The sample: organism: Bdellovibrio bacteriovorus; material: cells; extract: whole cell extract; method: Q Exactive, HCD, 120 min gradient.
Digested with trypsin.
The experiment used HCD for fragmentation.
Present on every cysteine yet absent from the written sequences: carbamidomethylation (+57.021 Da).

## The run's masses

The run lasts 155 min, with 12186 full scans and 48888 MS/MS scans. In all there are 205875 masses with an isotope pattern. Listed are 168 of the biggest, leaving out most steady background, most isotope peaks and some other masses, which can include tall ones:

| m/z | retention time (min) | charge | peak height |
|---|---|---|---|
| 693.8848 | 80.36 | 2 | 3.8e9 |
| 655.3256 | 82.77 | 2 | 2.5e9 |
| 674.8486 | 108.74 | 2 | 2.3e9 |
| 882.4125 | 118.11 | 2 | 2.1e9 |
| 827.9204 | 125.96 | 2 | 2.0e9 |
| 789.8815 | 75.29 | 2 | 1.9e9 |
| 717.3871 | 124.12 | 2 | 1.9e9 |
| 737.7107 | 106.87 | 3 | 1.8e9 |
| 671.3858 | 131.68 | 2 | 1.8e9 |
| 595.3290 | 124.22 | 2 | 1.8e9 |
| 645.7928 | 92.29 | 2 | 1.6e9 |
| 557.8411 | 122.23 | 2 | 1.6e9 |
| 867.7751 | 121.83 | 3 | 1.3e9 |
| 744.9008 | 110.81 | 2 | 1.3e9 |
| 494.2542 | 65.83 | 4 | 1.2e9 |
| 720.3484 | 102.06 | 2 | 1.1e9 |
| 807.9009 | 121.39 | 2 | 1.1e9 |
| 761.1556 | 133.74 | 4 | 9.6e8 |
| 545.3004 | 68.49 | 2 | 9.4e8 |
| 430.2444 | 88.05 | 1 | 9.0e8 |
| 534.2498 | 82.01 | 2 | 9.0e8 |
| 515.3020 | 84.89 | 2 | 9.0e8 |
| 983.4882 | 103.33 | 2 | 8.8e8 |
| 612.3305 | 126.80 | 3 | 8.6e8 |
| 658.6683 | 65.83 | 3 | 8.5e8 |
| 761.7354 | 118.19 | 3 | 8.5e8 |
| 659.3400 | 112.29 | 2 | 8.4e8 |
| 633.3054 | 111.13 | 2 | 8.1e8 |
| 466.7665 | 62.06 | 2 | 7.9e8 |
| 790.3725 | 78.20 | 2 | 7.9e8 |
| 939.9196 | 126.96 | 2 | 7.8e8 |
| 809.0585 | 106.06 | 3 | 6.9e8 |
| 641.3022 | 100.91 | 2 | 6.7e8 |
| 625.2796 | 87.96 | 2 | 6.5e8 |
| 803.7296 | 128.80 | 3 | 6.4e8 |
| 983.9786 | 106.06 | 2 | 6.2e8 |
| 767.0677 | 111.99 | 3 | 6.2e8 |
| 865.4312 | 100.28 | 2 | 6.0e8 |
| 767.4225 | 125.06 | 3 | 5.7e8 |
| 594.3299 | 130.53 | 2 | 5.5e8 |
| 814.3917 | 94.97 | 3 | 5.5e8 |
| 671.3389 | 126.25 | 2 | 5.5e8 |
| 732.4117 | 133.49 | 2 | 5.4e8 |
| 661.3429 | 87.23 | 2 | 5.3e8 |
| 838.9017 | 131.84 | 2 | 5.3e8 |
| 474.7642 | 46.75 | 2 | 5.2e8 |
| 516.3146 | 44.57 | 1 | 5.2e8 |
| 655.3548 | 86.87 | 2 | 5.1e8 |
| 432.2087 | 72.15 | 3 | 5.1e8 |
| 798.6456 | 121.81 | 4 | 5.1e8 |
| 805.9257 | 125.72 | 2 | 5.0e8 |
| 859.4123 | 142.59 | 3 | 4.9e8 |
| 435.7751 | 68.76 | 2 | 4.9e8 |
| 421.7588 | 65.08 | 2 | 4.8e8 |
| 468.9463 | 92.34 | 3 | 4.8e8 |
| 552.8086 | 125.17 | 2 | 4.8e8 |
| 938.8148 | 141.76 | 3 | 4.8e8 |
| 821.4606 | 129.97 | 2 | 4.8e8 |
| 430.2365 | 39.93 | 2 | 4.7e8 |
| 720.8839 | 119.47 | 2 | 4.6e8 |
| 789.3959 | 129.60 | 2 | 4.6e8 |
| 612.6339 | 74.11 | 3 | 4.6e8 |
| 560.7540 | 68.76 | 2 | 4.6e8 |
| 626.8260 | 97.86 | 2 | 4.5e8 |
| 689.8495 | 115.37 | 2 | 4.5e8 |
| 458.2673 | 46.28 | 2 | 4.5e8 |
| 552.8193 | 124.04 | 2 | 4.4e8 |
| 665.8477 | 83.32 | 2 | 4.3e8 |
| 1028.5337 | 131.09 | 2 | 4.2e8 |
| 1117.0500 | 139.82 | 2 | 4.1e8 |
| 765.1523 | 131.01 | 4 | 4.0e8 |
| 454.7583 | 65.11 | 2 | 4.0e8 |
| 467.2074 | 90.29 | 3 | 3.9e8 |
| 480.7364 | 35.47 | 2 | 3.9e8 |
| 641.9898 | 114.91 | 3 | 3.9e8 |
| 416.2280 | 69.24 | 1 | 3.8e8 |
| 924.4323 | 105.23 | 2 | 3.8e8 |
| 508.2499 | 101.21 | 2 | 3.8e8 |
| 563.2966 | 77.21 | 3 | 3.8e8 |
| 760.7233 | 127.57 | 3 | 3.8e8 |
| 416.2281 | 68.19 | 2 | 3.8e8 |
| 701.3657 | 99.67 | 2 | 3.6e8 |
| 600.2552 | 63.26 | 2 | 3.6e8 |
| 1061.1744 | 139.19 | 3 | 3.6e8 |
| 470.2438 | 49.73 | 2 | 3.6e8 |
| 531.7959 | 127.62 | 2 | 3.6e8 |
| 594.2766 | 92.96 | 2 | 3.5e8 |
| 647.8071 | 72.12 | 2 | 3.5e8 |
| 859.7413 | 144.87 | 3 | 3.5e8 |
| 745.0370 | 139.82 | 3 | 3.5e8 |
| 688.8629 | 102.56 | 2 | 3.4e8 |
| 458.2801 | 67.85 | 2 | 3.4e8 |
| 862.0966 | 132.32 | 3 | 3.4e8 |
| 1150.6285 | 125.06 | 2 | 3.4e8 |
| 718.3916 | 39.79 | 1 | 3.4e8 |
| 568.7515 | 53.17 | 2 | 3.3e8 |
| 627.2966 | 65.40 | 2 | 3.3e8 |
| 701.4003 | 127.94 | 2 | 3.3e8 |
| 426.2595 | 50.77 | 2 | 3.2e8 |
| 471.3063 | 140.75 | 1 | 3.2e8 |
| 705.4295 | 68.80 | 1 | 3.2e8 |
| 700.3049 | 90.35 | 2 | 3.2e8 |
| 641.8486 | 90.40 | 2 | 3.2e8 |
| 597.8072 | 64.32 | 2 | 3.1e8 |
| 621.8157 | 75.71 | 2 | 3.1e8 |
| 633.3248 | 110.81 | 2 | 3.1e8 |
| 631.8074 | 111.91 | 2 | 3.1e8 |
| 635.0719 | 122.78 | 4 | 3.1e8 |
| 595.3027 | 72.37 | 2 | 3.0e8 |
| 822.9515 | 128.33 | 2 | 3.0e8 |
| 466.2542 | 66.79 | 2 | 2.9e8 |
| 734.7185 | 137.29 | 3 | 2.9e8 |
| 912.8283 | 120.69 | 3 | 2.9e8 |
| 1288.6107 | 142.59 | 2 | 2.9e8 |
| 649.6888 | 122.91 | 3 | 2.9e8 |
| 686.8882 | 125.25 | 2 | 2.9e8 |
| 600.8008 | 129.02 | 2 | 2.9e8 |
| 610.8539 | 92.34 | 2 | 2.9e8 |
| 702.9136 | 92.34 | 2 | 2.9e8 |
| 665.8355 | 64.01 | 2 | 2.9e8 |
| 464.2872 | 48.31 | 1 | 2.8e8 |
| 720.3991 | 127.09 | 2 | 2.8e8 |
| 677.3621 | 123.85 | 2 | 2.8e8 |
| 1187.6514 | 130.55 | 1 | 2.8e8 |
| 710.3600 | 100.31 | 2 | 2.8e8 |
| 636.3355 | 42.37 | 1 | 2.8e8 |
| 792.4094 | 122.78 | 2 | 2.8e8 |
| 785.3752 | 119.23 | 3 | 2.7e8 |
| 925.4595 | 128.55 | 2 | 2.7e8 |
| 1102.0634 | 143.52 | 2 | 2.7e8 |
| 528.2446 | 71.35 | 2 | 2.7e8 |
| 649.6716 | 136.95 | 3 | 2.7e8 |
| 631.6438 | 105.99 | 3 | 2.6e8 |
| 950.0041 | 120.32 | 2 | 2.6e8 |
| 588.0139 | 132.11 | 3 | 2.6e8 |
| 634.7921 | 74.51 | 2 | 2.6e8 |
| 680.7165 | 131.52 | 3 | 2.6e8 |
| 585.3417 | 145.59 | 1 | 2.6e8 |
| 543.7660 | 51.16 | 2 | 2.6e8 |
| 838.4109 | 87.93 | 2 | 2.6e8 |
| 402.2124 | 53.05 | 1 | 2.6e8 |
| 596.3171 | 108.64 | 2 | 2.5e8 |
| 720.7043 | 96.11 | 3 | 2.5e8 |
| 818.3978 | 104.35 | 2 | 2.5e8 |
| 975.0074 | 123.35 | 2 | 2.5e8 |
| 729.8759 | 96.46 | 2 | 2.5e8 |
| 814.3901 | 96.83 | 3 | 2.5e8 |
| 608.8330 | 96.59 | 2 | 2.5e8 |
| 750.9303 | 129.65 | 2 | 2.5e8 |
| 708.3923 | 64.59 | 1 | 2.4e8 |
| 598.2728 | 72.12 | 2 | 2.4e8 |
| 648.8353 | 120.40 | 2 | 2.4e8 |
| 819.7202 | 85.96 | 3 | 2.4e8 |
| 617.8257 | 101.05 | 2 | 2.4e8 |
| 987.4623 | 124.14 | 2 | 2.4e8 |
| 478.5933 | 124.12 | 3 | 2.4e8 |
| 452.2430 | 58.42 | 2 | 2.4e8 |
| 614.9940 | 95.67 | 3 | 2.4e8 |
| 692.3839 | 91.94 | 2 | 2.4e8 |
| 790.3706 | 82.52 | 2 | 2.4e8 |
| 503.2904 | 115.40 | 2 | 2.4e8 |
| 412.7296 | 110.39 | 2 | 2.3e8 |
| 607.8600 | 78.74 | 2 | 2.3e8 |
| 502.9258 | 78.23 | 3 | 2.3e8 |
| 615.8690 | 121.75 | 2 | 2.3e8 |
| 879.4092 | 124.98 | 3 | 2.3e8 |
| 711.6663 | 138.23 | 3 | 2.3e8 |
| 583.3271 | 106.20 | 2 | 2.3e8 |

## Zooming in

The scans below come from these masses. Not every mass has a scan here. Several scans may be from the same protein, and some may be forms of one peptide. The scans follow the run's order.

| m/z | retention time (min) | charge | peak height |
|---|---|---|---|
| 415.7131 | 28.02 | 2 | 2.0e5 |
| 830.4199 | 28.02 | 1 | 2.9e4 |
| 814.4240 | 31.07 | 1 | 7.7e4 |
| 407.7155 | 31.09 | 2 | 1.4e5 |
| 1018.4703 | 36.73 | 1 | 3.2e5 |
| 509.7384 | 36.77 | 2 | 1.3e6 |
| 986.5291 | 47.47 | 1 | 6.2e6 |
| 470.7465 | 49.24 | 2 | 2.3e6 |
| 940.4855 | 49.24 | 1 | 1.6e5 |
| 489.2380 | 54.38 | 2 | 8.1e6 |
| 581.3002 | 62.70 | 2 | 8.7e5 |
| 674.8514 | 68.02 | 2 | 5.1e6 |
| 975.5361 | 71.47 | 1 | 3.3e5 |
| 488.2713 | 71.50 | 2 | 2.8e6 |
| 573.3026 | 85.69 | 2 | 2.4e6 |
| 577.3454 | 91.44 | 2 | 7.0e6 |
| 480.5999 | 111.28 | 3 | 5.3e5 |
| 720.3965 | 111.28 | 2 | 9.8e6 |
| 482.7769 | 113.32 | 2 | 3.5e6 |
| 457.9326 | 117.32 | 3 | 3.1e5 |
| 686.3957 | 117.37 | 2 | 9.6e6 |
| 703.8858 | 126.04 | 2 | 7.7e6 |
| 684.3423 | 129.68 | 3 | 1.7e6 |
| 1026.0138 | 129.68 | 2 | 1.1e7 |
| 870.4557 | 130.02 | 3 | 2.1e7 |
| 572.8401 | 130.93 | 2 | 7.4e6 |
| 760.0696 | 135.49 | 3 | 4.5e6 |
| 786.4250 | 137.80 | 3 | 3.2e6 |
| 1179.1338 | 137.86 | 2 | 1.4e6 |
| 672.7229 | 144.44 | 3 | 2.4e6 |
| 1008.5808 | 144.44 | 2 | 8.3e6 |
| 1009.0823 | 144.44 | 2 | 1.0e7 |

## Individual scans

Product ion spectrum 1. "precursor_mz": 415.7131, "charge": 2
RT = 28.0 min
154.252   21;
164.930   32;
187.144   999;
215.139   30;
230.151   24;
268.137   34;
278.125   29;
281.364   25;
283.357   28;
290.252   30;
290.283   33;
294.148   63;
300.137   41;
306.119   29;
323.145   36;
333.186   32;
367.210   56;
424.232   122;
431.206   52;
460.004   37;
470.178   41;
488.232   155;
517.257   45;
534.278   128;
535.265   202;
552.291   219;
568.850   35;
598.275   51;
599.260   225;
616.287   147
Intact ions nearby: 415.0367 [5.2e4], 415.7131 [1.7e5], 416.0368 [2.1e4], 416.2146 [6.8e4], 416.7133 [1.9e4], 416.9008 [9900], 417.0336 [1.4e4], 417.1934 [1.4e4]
Call: TLQGHM[+15.9949]K [99%]
Protein: CheW2 protein (cheW2, Q6MJF0)
Annotation:
* 187.144 = a2
* 215.139 = b2
* 230.151 = y2-CH4SO
* 294.148 = y2
* 300.137 = y5-NH3++
* 323.145 = int. QGH
* 367.210 = y3-CH4SO
* 424.232 = y4-CH4SO
* 431.206 = y3
* 470.178 = int. QGHM[+15.9949]
* 488.232 = y4
* 552.291 = y5-CH4SO
* 599.260 = y5-NH3
* 616.287 = y5

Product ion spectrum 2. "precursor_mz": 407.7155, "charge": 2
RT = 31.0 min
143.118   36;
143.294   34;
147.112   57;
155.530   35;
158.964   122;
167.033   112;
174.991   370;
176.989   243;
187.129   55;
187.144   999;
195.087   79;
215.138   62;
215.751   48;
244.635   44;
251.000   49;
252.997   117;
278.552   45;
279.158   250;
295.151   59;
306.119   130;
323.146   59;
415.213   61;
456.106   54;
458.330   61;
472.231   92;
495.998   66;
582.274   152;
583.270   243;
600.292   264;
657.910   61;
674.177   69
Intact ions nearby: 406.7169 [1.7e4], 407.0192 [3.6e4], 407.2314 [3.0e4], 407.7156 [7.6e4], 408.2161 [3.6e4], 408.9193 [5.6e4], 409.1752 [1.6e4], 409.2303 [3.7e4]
Compared with scan 1, this peptide measures about 16.00 Da lighter. The peaks in common include scan 1's b2. Moved by the same mass: that scan's y3 to 415.213, y4 to 472.231, y5 to 600.292.
Call: TLQGHMK [98%]
Protein: CheW2 protein (cheW2, Q6MJF0)
Annotation:
* 147.112 = y1
* 187.144 = a2
* 195.087 = int. GH
* 215.138 = b2
* 323.146 = int. QGH
* 415.213 = y3
* 472.231 = y4
* 600.292 = y5

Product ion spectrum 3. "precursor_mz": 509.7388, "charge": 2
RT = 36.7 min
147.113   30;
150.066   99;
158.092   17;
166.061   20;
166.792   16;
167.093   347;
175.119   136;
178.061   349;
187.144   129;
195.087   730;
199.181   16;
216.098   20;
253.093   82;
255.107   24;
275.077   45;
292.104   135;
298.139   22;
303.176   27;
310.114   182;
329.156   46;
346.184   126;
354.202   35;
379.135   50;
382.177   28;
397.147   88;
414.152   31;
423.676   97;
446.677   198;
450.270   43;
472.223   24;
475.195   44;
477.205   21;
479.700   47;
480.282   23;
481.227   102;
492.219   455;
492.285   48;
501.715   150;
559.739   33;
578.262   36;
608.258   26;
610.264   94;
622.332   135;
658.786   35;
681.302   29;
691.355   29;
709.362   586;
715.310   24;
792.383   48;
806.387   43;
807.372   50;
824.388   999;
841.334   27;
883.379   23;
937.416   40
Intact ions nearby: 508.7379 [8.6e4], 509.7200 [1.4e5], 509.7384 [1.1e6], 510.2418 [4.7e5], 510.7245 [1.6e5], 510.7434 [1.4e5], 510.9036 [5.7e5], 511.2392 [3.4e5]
Call: GHDSLYGNR [99%]
Protein: CheW2 protein (cheW2, Q6MJF0)
Annotation:
* 158.092 = y1-NH3
* 167.093 = a2
* 175.119 = y1
* 195.087 = b2
* 253.093 = int. HD
* 292.104 = b3-H2O
* 310.114 = b3
* 329.156 = y3-NH3
* 346.184 = y3
* 379.135 = b4-H2O
* 397.147 = b4
* 472.223 = y8-H2O++
* 481.227 = y8++
* 492.219 = b5-H2O
* 622.332 = y5
* 691.355 = y6-H2O
* 709.362 = y6
* 824.388 = y7

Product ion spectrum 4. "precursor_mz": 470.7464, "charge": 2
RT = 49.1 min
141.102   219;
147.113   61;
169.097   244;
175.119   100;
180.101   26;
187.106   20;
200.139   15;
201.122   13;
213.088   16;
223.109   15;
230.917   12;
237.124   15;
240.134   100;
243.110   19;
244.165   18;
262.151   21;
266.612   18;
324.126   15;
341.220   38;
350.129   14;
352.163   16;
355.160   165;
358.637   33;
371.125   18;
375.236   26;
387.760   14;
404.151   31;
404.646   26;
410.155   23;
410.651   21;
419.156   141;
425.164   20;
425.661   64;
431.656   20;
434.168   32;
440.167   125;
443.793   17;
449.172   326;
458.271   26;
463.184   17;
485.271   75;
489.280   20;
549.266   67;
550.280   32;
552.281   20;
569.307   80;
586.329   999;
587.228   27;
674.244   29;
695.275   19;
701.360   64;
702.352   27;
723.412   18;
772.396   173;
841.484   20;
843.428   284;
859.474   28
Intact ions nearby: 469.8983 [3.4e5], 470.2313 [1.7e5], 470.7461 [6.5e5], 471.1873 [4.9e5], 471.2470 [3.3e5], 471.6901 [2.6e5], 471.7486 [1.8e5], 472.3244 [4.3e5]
Call: PAADPLNSR [99%]
Protein: CheW2 protein (cheW2, Q6MJF0)
Annotation:
* 141.102 = a2
* 169.097 = b2
* 175.119 = y1
* 213.088 = int. DP
* 240.134 = b3
* 262.151 = y2
* 355.160 = b4
* 489.280 = y4
* 569.307 = y5-NH3
* 586.329 = y5
* 701.360 = y6
* 772.396 = y7
* 843.428 = y8

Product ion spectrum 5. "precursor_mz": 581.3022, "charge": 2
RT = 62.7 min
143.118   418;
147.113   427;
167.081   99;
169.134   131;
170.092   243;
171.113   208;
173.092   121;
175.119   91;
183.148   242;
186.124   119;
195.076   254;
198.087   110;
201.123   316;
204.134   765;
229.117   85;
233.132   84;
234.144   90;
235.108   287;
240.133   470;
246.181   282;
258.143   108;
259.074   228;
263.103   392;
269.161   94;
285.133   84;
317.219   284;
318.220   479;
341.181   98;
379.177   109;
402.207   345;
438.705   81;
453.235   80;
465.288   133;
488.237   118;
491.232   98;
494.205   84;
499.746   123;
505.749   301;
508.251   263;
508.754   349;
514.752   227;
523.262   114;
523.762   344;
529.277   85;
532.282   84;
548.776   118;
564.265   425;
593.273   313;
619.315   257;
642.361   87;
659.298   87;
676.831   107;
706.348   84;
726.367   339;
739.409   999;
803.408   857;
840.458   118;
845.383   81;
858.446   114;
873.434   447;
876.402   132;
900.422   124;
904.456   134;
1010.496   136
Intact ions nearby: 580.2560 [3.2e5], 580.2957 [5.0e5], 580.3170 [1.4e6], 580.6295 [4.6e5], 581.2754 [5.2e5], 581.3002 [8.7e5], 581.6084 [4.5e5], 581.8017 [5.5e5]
Call: GTVTPIVDM[+15.9949]GR [99%]
Protein: CheW2 protein (cheW2, Q6MJF0)
Annotation:
* 175.119 = y1
* 240.133 = b3-H2O
* 258.143 = b3
* 341.181 = b4-H2O
* 379.177 = y3
* 402.207 = y7++
* 494.205 = y4
* 593.273 = y5
* 642.361 = y6-CH4SO
* 706.348 = y6
* 739.409 = y7-CH4SO
* 803.408 = y7
* 840.458 = y8-CH4SO
* 904.456 = y8

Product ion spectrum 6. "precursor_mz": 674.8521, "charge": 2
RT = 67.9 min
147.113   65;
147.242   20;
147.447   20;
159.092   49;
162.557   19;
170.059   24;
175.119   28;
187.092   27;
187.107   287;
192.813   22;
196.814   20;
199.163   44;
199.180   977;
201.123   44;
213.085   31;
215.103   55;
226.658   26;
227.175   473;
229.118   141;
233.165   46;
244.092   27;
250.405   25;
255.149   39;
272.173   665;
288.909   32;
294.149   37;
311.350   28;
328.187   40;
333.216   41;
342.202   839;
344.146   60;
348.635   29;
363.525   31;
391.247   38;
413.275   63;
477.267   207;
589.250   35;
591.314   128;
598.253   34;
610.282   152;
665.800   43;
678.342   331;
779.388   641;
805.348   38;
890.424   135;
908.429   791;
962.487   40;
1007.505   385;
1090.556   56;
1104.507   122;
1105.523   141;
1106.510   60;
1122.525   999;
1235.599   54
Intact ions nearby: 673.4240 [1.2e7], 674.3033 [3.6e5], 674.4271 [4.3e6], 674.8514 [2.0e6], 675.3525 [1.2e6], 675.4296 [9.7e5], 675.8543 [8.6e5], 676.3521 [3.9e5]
Call: LLDVETSNSGSVK [99%]
Protein: CheW2 protein (cheW2, Q6MJF0)
Annotation:
* 147.113 = y1
* 187.107 = int. SV
* 199.180 = a2
* 201.123 = int. LD-CO
* 215.103 = int. DV
* 227.175 = b2
* 229.118 = int. LD
* 328.187 = int. LDV
* 333.216 = y3
* 342.202 = b3
* 344.146 = int. DVE
* 477.267 = y5
* 591.314 = y6
* 678.342 = y7
* 779.388 = y8
* 890.424 = y9-H2O
* 908.429 = y9
* 1007.505 = y10
* 1104.507 = y11-H2O
* 1122.525 = y11
* 1235.599 = y12

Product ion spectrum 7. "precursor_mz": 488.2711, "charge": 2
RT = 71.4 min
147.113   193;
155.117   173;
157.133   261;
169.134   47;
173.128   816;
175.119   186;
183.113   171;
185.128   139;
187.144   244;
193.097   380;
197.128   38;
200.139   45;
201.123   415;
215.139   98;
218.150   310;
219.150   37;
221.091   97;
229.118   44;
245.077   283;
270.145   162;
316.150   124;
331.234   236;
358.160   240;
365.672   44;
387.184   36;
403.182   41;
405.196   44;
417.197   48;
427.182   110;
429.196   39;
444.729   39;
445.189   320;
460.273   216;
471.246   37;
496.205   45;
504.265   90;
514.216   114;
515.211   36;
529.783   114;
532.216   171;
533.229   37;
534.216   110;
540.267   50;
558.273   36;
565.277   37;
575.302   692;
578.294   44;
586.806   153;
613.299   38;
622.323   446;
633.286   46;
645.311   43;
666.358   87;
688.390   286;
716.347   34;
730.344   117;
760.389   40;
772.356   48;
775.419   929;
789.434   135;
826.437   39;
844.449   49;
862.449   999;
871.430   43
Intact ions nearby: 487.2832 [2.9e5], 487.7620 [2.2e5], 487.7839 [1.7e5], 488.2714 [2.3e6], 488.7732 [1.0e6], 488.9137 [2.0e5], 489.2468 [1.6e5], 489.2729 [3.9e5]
Call: LSSIDEIAK [99%]
Protein: CheW2 protein (cheW2, Q6MJF0)
Annotation:
* 147.113 = y1
* 157.133 = int. IA-CO
* 173.128 = a2
* 183.113 = b2-H2O
* 185.128 = int. IA
* 200.139 = y2-H2O
* 201.123 = b2
* 218.150 = y2
* 229.118 = int. ID
* 245.077 = int. DE
* 270.145 = b3-H2O
* 316.150 = int. SID
* 331.234 = y3
* 358.160 = int. IDE
* 403.182 = int. SSID
* 429.196 = int. DEIA
* 445.189 = int. SIDE
* 460.273 = y4
* 471.246 = int. IDEI
* 558.273 = y5-NH3
* 575.302 = y5
* 645.311 = b6
* 688.390 = y6
* 775.419 = y7
* 862.449 = y8

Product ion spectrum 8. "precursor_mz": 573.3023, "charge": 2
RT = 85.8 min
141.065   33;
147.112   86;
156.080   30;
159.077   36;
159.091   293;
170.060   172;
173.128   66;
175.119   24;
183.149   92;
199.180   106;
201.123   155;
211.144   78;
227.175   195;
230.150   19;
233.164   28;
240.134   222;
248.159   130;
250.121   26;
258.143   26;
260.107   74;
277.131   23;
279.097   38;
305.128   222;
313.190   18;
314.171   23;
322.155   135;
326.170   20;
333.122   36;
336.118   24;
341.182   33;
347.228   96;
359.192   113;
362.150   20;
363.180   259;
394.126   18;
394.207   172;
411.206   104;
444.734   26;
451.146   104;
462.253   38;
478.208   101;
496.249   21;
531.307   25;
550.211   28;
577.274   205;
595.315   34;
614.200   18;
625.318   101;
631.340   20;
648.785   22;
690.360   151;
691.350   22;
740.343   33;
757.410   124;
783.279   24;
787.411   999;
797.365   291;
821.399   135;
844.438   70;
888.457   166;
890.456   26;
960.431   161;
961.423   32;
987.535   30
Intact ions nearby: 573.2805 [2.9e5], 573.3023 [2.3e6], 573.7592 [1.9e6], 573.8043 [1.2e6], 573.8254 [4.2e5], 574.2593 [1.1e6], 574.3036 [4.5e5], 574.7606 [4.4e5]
Against scan 5, this peptide measures about 16.00 Da lighter. Shared peaks include that scan's b3 and y1. Shifted by that mass: that scan's y3 to 363.180, y4 to 478.208, y5 to 577.274, y6 to 690.360, y7 to 787.411.
Call: GTVTPIVDMGR [99%]
Protein: CheW2 protein (cheW2, Q6MJF0)
Annotation:
* 141.065 = b2-H2O
* 159.077 = b2
* 173.128 = int. TV-CO
* 175.119 = y1
* 183.149 = int. PI-CO
* 201.123 = int. TV
* 211.144 = int. PI
* 230.150 = a3
* 240.134 = b3-H2O
* 258.143 = b3
* 341.182 = b4-H2O
* 359.192 = b4
* 363.180 = y3
* 394.207 = y7++
* 444.734 = y8++
* 478.208 = y4
* 577.274 = y5
* 690.360 = y6
* 787.411 = y7
* 888.457 = y8
* 987.535 = y9
Apparently also in the isolation window: WYGDYDVTK, charge 2, m/z 573.76; its peaks: y1 147.112, y2 248.159, y3 347.228, y4 462.253, y5 625.318, y6 740.343, y7 797.365, y8 960.431

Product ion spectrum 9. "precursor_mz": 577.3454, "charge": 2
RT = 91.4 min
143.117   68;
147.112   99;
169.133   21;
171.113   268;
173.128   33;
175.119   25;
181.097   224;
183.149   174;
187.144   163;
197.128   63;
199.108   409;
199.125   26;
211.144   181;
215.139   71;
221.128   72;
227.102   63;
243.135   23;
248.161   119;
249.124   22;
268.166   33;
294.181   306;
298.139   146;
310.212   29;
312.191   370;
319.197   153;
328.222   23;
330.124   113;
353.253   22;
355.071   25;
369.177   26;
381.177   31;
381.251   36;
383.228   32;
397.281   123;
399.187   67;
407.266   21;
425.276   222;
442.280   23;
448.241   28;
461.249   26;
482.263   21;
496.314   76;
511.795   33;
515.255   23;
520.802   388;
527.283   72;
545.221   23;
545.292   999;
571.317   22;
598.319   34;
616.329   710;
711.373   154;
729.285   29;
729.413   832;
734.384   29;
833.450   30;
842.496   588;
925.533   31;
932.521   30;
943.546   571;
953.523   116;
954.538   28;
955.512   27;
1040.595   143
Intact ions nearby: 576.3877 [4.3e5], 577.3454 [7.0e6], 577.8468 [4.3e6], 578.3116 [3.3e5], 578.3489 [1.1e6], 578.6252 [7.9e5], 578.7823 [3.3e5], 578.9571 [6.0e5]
Call: IPTILAPEATK [99%]
Protein: CheW2 protein (cheW2, Q6MJF0)
Annotation:
* 147.112 = y1
* 171.113 = int. PT-CO
* 181.097 = int. PT-H2O
* 183.149 = a2
* 187.144 = int. TI-CO
* 197.128 = int. TI-H2O
* 199.108 = int. PT
* 211.144 = b2
* 215.139 = int. TI
* 227.102 = int. PE
* 248.161 = y2
* 294.181 = b3-H2O
* 298.139 = int. APE
* 310.212 = int. TIL-H2O
* 312.191 = b3
* 319.197 = y3
* 328.222 = int. TIL
* 369.177 = int. APEA
* 397.281 = a4
* 399.187 = int. PEAT
* 407.266 = b4-H2O
* 425.276 = b4
* 448.241 = y4
* 496.314 = int. PTILA
* 511.795 = y10-H2O++
* 520.802 = y10++
* 527.283 = y5-H2O
* 545.292 = y5
* 598.319 = y6-H2O
* 616.329 = y6
* 729.413 = y7
* 842.496 = y8
* 925.533 = y9-H2O
* 943.546 = y9
* 1040.595 = y10

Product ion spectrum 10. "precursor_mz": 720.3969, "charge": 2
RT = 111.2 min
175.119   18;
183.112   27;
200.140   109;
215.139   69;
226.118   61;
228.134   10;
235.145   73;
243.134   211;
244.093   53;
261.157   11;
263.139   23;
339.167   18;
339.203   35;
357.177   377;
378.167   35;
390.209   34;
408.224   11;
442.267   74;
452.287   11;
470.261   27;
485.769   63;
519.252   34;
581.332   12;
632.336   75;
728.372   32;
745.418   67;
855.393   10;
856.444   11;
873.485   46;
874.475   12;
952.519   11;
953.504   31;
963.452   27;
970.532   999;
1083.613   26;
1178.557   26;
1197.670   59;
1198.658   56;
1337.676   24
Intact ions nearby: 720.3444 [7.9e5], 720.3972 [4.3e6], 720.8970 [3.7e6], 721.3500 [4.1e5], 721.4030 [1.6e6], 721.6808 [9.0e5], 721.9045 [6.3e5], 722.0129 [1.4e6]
Call: IENIPQILEQSR [99%]
Protein: CheW2 protein (cheW2, Q6MJF0)
Annotation:
* 175.119 = y1
* 200.140 = int. NI-CO
* 215.139 = a2
* 226.118 = int. PQ
* 228.134 = int. NI
* 243.134 = b2
* 244.093 = int. EN
* 339.167 = b3-H2O
* 339.203 = int. IPQ
* 357.177 = b3
* 390.209 = y3
* 442.267 = a4
* 452.287 = int. IPQI
* 470.261 = b4
* 485.769 = y8++
* 519.252 = y4
* 581.332 = int. PQILE
* 632.336 = y5
* 745.418 = y6
* 856.444 = y7-NH3
* 873.485 = y7
* 952.519 = y8-H2O
* 953.504 = y8-NH3
* 970.532 = y8
* 1083.613 = y9

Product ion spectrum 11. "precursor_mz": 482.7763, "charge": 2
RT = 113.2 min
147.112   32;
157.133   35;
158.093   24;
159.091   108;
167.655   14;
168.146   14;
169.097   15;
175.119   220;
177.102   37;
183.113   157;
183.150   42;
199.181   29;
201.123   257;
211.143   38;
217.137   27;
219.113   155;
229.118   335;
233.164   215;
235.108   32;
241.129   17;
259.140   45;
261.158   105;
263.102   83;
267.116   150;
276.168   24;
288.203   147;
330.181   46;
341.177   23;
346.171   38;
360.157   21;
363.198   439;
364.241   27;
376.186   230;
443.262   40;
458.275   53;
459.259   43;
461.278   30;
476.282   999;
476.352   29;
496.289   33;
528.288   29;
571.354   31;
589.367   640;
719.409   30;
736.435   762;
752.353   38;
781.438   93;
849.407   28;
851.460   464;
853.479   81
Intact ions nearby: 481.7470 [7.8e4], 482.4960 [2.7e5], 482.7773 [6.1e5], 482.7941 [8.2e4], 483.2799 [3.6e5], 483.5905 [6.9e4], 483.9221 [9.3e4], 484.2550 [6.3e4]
Call: LDFLLSTR [99%]
Protein: CheW2 protein (cheW2, Q6MJF0)
Annotation:
* 158.093 = y1-NH3
* 175.119 = y1
* 201.123 = a2
* 229.118 = b2
* 233.164 = int. FL-CO
* 235.108 = int. DF-CO
* 259.140 = y2-NH3
* 261.158 = int. FL
* 263.102 = int. DF
* 276.168 = y2
* 346.171 = y3-NH3
* 363.198 = y3
* 376.186 = b3
* 458.275 = y4-H2O
* 459.259 = y4-NH3
* 461.278 = int. FLLS
* 476.282 = y4
* 571.354 = y5-H2O
* 589.367 = y5
* 719.409 = y6-NH3
* 736.435 = y6
* 851.460 = y7

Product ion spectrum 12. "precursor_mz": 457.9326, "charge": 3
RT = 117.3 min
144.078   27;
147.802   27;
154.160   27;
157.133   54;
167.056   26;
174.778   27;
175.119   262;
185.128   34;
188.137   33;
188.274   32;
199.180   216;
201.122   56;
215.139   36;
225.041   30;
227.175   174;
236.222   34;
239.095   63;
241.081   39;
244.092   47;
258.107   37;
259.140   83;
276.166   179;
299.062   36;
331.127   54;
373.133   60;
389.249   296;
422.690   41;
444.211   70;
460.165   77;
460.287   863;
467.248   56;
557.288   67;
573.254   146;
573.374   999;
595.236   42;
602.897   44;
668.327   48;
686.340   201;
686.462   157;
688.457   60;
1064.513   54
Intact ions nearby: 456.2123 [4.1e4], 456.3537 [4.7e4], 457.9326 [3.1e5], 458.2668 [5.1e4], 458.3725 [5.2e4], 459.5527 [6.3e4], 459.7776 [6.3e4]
Call: ILSDQEILAITR [99%]
Protein: CheW2 protein (cheW2, Q6MJF0)
Annotation:
* 157.133 = int. LA-CO
* 175.119 = y1
* 185.128 = int. LA
* 199.180 = a2
* 201.122 = int. LS
* 215.139 = int. IT
* 227.175 = b2
* 244.092 = int. DQ
* 258.107 = int. QE
* 259.140 = y2-NH3
* 276.166 = y2
* 331.127 = int. SDQ
* 373.133 = int. DQE
* 389.249 = y3
* 444.211 = int. LSDQ
* 460.165 = int. SDQE
* 460.287 = y4
* 557.288 = b5
* 573.374 = y5
* 668.327 = b6-H2O
* 686.340 = b6
* 686.462 = y6

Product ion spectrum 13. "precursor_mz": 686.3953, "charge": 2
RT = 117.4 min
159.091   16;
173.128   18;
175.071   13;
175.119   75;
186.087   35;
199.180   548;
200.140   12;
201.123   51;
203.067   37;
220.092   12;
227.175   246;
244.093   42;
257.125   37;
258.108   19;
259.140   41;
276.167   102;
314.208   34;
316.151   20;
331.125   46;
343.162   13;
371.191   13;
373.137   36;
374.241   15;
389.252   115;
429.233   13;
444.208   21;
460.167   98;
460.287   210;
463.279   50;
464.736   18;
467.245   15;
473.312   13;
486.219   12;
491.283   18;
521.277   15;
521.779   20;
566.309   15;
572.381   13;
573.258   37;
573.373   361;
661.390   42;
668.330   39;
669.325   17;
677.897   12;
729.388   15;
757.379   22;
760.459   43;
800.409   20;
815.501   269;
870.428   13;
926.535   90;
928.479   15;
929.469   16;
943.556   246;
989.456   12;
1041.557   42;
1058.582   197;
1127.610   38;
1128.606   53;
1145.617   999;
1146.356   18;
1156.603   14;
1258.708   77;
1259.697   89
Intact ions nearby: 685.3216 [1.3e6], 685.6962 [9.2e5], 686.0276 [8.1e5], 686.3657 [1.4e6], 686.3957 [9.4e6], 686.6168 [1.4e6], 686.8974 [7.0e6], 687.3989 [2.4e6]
The same neutral mass as scan 12, at another charge and at about the same time. Shared peaks include that scan's b2, y1, y2, y3, y4 and y5.
Call: ILSDQEILAITR [99%]
Protein: CheW2 protein (cheW2, Q6MJF0)
Annotation:
* 173.128 = int. LS-CO
* 175.071 = int. SD-CO
* 175.119 = y1
* 199.180 = a2
* 201.123 = int. LS
* 203.067 = int. SD
* 227.175 = b2
* 244.093 = int. DQ
* 258.108 = int. QE
* 259.140 = y2-NH3
* 276.167 = y2
* 314.208 = b3
* 316.151 = int. LSD
* 331.125 = int. SDQ
* 371.191 = int. QEI
* 373.137 = int. DQE
* 389.252 = y3
* 429.233 = b4
* 444.208 = int. LSDQ
* 460.167 = int. SDQE
* 460.287 = y4
* 463.279 = y8-H2O++
* 486.219 = int. DQEI
* 521.277 = y9-NH3++
* 573.373 = y5
* 668.330 = b6-H2O
* 815.501 = y7
* 926.535 = y8-NH3
* 943.556 = y8
* 1041.557 = y9-NH3
* 1058.582 = y9
* 1127.610 = y10-H2O
* 1128.606 = y10-H2O isotope
* 1145.617 = y10
* 1258.708 = y11
Apparently also in the isolation window: GQAVVNGDEVSAENIVVNLK, charge 3, m/z 685.70; its peaks: b2 186.087, b3 257.125, y3 374.241, y4 473.312, y5 572.381

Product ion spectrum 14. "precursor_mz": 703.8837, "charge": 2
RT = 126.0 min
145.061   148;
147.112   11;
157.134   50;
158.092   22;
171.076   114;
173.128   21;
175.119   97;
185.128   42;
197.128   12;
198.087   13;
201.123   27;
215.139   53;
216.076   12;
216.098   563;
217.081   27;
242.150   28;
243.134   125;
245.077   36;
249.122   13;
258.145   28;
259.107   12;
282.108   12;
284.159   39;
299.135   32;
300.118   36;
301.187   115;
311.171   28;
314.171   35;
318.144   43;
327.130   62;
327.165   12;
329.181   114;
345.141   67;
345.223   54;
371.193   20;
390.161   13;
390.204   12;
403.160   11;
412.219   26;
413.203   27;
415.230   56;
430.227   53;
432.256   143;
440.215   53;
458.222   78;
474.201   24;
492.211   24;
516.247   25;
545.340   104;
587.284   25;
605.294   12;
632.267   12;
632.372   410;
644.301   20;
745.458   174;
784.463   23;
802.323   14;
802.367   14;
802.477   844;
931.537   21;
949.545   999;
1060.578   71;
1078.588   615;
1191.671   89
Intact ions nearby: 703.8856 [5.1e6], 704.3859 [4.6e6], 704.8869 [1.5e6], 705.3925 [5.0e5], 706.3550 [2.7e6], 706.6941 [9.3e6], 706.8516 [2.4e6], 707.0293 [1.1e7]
Call: SGALEFGLSISGIR [99%]
Protein: CheW2 protein (cheW2, Q6MJF0)
Annotation:
* 145.061 = b2
* 157.134 = int. AL-CO
* 158.092 = y1-NH3
* 173.128 = int. LS-CO
* 175.119 = y1
* 185.128 = int. AL
* 198.087 = b3-H2O
* 201.123 = int. LS
* 215.139 = int. LE-CO
* 216.098 = b3
* 242.150 = int. GAL
* 243.134 = int. LE
* 258.145 = int. GLS
* 301.187 = a4
* 311.171 = b4-H2O
* 314.171 = int. ALE
* 329.181 = b4
* 345.223 = y3
* 371.193 = int. GALE
* 390.204 = int. LEF
* 415.230 = y4-NH3
* 430.227 = a5
* 432.256 = y4
* 440.215 = b5-H2O
* 458.222 = b5
* 545.340 = y5
* 587.284 = b6-H2O
* 605.294 = b6
* 632.372 = y6
* 644.301 = b7-H2O
* 745.458 = y7
* 784.463 = y8-H2O
* 802.477 = y8
* 931.537 = y9-H2O
* 949.545 = y9
* 1060.578 = y10-H2O
* 1078.588 = y10
* 1191.671 = y11

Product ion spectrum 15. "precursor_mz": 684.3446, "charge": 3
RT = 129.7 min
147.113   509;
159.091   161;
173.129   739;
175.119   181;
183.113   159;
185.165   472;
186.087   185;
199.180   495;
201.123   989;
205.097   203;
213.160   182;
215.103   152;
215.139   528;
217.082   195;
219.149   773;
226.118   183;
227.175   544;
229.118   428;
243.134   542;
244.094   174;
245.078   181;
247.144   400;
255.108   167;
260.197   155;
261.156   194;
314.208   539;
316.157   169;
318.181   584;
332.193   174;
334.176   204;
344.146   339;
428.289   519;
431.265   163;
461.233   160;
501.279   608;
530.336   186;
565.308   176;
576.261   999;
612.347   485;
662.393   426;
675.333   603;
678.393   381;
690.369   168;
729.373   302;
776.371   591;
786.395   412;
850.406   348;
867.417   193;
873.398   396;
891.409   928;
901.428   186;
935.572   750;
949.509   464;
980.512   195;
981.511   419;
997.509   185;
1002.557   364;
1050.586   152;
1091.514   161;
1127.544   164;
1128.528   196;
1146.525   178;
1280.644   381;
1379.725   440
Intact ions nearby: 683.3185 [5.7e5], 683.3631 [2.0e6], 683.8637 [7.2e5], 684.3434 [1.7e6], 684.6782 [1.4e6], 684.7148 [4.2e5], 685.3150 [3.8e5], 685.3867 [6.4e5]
Call: FGLLVDSVESIDTVDEANK [99%]
Protein: CheW2 protein (cheW2, Q6MJF0)
Annotation:
* 147.113 = y1
* 205.097 = b2
* 261.156 = y2
* 318.181 = b3
* 332.193 = y3
* 344.146 = int. VDE
* 431.265 = b4
* 461.233 = y4
* 530.336 = b5
* 576.261 = y5
* 675.333 = y6
* 776.371 = y7
* 867.417 = y16++
* 873.398 = y8-H2O
* 891.409 = y8
* 1091.514 = y10

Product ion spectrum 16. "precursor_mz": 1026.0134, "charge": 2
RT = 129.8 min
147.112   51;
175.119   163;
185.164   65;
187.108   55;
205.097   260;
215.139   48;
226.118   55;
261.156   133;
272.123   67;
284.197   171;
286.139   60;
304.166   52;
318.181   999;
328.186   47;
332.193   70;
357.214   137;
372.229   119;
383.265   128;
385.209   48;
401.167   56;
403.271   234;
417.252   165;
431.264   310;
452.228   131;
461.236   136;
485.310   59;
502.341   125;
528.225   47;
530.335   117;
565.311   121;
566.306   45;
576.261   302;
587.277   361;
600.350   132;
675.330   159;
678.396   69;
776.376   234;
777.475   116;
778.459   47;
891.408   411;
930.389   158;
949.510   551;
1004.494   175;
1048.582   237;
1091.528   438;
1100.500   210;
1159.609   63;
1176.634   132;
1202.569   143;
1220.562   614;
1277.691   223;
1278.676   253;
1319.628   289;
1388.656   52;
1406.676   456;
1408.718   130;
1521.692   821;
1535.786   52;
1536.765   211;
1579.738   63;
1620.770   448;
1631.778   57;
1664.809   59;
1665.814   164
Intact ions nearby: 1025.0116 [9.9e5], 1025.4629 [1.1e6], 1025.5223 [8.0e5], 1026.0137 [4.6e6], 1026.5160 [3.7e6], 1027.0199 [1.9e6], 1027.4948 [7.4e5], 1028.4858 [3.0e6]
Same neutral mass as scan 15, at another charge and at about the same time. Recurring here: that scan's y2, y3, y4, y5, y6, y7, y8 and y10.
Call: FGLLVDSVESIDTVDEANK [99%]
Protein: CheW2 protein (cheW2, Q6MJF0)
Annotation:
* 147.112 = y1
* 187.108 = int. SV
* 205.097 = b2
* 261.156 = y2
* 284.197 = int. GLL
* 318.181 = b3
* 328.186 = int. LVD
* 332.193 = y3
* 383.265 = int. GLLV
* 403.271 = a4
* 431.264 = b4
* 461.236 = y4
* 502.341 = a5
* 530.335 = b5
* 576.261 = y5
* 675.330 = y6
* 776.376 = y7
* 891.408 = y8
* 1004.494 = y9
* 1091.528 = y10
* 1202.569 = y11-H2O
* 1220.562 = y11
* 1319.628 = y12
* 1388.656 = y13-H2O
* 1406.676 = y13
* 1521.692 = y14
* 1620.770 = y15

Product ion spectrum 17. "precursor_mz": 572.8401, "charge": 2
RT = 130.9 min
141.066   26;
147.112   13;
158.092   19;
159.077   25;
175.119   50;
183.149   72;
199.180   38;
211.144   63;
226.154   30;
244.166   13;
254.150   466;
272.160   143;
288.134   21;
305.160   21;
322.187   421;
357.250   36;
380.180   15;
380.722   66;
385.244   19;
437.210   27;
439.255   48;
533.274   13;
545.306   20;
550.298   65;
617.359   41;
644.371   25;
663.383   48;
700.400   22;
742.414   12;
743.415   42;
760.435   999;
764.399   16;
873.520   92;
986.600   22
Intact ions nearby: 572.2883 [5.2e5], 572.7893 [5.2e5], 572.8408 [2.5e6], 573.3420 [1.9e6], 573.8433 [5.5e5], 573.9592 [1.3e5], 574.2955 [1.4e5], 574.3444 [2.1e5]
Call: GTIIPILDFR [99%]
Protein: CheW2 protein (cheW2, Q6MJF0)
Annotation:
* 141.066 = b2-H2O
* 158.092 = y1-NH3
* 159.077 = b2
* 175.119 = y1
* 183.149 = int. IP-CO
* 211.144 = int. IP
* 244.166 = a3
* 254.150 = b3-H2O
* 272.160 = b3
* 305.160 = y2-NH3
* 322.187 = y2
* 357.250 = a4
* 380.722 = y6++
* 385.244 = b4
* 437.210 = y3
* 439.255 = int. PILD
* 533.274 = y4-NH3
* 550.298 = y4
* 663.383 = y5
* 743.415 = y6-NH3
* 760.435 = y6
* 873.520 = y7
* 986.600 = y8

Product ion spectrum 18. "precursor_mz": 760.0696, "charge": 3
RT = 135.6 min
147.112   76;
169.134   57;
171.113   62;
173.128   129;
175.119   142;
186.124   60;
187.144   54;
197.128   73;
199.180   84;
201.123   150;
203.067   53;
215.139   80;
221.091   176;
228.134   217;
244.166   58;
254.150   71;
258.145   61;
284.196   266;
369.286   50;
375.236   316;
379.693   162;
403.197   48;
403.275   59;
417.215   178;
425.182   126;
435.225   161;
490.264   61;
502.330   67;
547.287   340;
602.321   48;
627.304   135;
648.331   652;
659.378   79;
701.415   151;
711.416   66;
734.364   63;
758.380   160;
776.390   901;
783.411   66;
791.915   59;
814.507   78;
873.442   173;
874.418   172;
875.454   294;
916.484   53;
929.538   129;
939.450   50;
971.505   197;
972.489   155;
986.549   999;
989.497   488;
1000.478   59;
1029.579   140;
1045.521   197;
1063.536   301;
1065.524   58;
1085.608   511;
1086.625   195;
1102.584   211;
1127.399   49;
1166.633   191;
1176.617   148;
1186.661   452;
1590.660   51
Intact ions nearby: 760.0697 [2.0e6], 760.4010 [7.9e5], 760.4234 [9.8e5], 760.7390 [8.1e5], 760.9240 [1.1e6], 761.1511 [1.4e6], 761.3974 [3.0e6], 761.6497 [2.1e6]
Call: IGLLFDSTSEILNVQTGDISR [99%]
Protein: CheW2 protein (cheW2, Q6MJF0)
Annotation:
* 171.113 = b2
* 173.128 = int. IS-CO
* 175.119 = y1
* 201.123 = int. IS
* 203.067 = int. DS
* 228.134 = int. LN
* 284.196 = b3
* 375.236 = y3
* 379.693 = y7-H2O++
* 490.264 = y4
* 547.287 = y5
* 648.331 = y6
* 659.378 = b6
* 758.380 = y7-H2O
* 776.390 = y7
* 875.454 = y8
* 916.484 = b9-H2O
* 989.497 = y9
* 1045.521 = b10-H2O
* 1063.536 = b10
* 1102.584 = y10
* 1176.617 = b11

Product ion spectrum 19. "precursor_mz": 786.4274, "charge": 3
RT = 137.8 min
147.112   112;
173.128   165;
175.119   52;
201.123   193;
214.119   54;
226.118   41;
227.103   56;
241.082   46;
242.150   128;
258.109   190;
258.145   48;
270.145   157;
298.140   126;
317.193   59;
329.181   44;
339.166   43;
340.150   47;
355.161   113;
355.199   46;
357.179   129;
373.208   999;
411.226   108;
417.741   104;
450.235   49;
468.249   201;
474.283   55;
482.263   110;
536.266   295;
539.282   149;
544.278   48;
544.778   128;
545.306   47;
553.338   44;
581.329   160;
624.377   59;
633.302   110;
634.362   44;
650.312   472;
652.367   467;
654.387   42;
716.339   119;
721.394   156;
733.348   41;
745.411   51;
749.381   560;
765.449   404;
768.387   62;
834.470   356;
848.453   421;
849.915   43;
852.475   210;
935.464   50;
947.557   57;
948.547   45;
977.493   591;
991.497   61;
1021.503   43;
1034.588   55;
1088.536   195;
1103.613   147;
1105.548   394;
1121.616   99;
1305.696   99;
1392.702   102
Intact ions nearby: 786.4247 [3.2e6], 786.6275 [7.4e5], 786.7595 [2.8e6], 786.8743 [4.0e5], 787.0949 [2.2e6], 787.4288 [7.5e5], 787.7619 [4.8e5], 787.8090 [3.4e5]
Call: LGPAELAISISSLQEVVNYPEK [99%]
Protein: CheW2 protein (cheW2, Q6MJF0)
Annotation:
* 147.112 = y1
* 173.128 = int. IS-CO
* 201.123 = int. IS
* 214.119 = int. VN
* 226.118 = int. GPA
* 227.103 = int. PE
* 242.150 = int. LQ
* 258.109 = int. QE
* 258.145 = y2-H2O
* 298.140 = int. PAE
* 329.181 = int. SLQ
* 339.166 = int. QEV-H2O
* 355.161 = int. GPAE
* 355.199 = y3-H2O
* 357.179 = int. QEV
* 373.208 = y3
* 411.226 = int. PAEL
* 450.235 = b5-H2O
* 468.249 = b5
* 482.263 = int. PAELA
* 536.266 = y4
* 544.278 = y9-H2O++
* 581.329 = b6
* 634.362 = b7-H2O
* 650.312 = y5
* 652.367 = b7
* 749.381 = y6
* 765.449 = b8
* 834.470 = b9-H2O
* 848.453 = y7
* 852.475 = b9
* 947.557 = b10-H2O
* 977.493 = y8
* 1034.588 = b11-H2O
* 1088.536 = y9-NH3
* 1105.548 = y9
* 1121.616 = b12-H2O
* 1392.702 = y12

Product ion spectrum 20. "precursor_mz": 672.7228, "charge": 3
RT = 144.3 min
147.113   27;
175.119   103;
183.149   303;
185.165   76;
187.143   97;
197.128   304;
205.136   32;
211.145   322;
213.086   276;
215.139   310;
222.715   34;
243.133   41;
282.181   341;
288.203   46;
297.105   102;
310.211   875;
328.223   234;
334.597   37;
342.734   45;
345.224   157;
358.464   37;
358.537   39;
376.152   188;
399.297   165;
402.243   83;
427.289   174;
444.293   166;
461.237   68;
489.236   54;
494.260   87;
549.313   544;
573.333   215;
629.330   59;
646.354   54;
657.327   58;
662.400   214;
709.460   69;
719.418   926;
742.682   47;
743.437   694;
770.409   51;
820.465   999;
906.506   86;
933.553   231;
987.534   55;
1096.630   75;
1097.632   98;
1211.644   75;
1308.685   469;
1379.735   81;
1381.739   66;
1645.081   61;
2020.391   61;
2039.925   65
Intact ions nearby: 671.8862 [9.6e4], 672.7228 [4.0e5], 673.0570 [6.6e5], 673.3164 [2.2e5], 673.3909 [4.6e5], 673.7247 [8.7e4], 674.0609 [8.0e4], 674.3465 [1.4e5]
Call: ITLVPLAPDYLTGLFNLR [99%]
Protein: CheW2 protein (cheW2, Q6MJF0)
Annotation:
* 175.119 = y1
* 183.149 = int. PL-CO
* 187.143 = a2
* 197.128 = b2-H2O
* 211.145 = int. PL
* 213.086 = int. PD
* 215.139 = b2
* 282.181 = int. PLA
* 288.203 = y2
* 310.211 = b3-H2O
* 328.223 = b3
* 376.152 = int. PDY
* 399.297 = a4
* 402.243 = y3
* 427.289 = b4
* 489.236 = int. PDYL
* 494.260 = int. PLAPD
* 549.313 = y4
* 657.327 = int. PLAPDY
* 662.400 = y5
* 719.418 = y6
* 820.465 = y7
* 933.553 = y8
* 1096.630 = y9
* 1097.632 = y9 isotope
* 1211.644 = y10
* 1308.685 = y11
* 1379.735 = y12

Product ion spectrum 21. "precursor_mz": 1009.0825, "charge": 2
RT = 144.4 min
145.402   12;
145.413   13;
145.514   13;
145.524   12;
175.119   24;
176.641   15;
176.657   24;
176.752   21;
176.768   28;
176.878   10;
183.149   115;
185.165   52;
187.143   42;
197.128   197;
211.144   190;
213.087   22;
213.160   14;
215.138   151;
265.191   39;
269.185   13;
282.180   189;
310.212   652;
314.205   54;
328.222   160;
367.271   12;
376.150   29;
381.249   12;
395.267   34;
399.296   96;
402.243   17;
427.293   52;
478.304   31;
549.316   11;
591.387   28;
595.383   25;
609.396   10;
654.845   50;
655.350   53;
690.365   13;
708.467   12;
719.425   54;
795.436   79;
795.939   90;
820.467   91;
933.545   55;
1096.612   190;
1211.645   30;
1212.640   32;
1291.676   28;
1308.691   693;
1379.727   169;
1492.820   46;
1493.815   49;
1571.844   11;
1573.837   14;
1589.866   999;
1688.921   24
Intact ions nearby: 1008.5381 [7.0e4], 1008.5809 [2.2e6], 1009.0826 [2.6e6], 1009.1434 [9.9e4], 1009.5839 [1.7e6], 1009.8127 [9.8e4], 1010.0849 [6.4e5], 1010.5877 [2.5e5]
Call: ITLVPLAPDYLTGLFNLR at M+1 [99%]
Protein: CheW2 protein (cheW2, Q6MJF0)
Annotation:
* 175.119 = y1
* 183.149 = int. PL-CO
* 185.165 = int. LV-CO
* 187.143 = a2
* 197.128 = b2-H2O
* 211.144 = int. PL
* 213.087 = int. PD
* 213.160 = int. LV
* 215.138 = b2
* 282.180 = int. PLA
* 310.212 = b3-H2O
* 314.205 = int. TLV
* 328.222 = b3
* 376.150 = int. PDY
* 381.249 = int. VPLA
* 399.296 = a4
* 402.243 = y3
* 427.293 = b4
* 549.316 = y4
* 654.845 = y11++
* 655.350 = y11++ isotope
* 690.365 = y12++
* 708.467 = b7
* 719.425 = y6
* 795.436 = y14++
* 795.939 = y14++ isotope
* 820.467 = y7
* 933.545 = y8
* 1096.612 = y9
* 1211.645 = y10
* 1212.640 = y10 isotope
* 1291.676 = y11-NH3
* 1308.691 = y11
* 1379.727 = y12
* 1492.820 = y13
* 1493.815 = y13 isotope
* 1571.844 = y14-H2O
* 1589.866 = y14
* 1688.921 = y15

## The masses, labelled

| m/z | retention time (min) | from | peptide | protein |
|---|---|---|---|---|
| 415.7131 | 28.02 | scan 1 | TLQGHM[+15.9949]K | cheW2 |
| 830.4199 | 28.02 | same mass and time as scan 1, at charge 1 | TLQGHM[+15.9949]K | cheW2 |
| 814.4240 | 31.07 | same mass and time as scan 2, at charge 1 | TLQGHMK | cheW2 |
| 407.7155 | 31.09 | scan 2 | TLQGHMK | cheW2 |
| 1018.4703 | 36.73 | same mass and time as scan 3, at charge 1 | GHDSLYGNR | cheW2 |
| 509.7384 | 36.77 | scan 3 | GHDSLYGNR | cheW2 |
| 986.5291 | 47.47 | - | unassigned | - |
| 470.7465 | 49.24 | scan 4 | PAADPLNSR | cheW2 |
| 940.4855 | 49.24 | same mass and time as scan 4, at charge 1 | PAADPLNSR | cheW2 |
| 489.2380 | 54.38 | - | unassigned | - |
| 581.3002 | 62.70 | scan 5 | GTVTPIVDM[+15.9949]GR | cheW2 |
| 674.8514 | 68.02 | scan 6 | LLDVETSNSGSVK | cheW2 |
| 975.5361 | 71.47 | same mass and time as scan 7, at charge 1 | LSSIDEIAK | cheW2 |
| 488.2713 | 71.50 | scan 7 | LSSIDEIAK | cheW2 |
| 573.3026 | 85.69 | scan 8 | GTVTPIVDMGR | cheW2 |
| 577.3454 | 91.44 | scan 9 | IPTILAPEATK | cheW2 |
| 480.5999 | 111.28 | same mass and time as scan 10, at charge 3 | IENIPQILEQSR | cheW2 |
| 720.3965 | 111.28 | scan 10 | IENIPQILEQSR | cheW2 |
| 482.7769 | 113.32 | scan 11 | LDFLLSTR | cheW2 |
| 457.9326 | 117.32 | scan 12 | ILSDQEILAITR | cheW2 |
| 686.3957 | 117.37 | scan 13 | ILSDQEILAITR | cheW2 |
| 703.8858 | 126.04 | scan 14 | SGALEFGLSISGIR | cheW2 |
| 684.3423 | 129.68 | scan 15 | FGLLVDSVESIDTVDEANK | cheW2 |
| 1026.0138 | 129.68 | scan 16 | FGLLVDSVESIDTVDEANK | cheW2 |
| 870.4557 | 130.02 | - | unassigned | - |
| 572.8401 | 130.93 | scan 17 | GTIIPILDFR | cheW2 |
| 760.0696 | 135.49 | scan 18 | IGLLFDSTSEILNVQTGDISR | cheW2 |
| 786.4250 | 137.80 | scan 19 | LGPAELAISISSLQEVVNYPEK | cheW2 |
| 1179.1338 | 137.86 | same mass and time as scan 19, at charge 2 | LGPAELAISISSLQEVVNYPEK | cheW2 |
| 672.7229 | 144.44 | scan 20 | ITLVPLAPDYLTGLFNLR | cheW2 |
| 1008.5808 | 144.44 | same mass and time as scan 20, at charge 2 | ITLVPLAPDYLTGLFNLR | cheW2 |
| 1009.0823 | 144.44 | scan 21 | ITLVPLAPDYLTGLFNLR at M+1 | cheW2 |

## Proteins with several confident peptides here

- Scans 1, 2, 3, 4, 5, 6, 7, 8, 9, 10, 11, 12, 13, 14, 15, 16, 17, 18, 19, 20 and 21: 16 peptides of CheW2 protein (cheW2, Q6MJF0). These scans cover residues 15-78, 90-110, 146-157, 178-191, 217-226, 306-326, 347-363, 402-410, 421-439 and 442-459 of its 491 residues.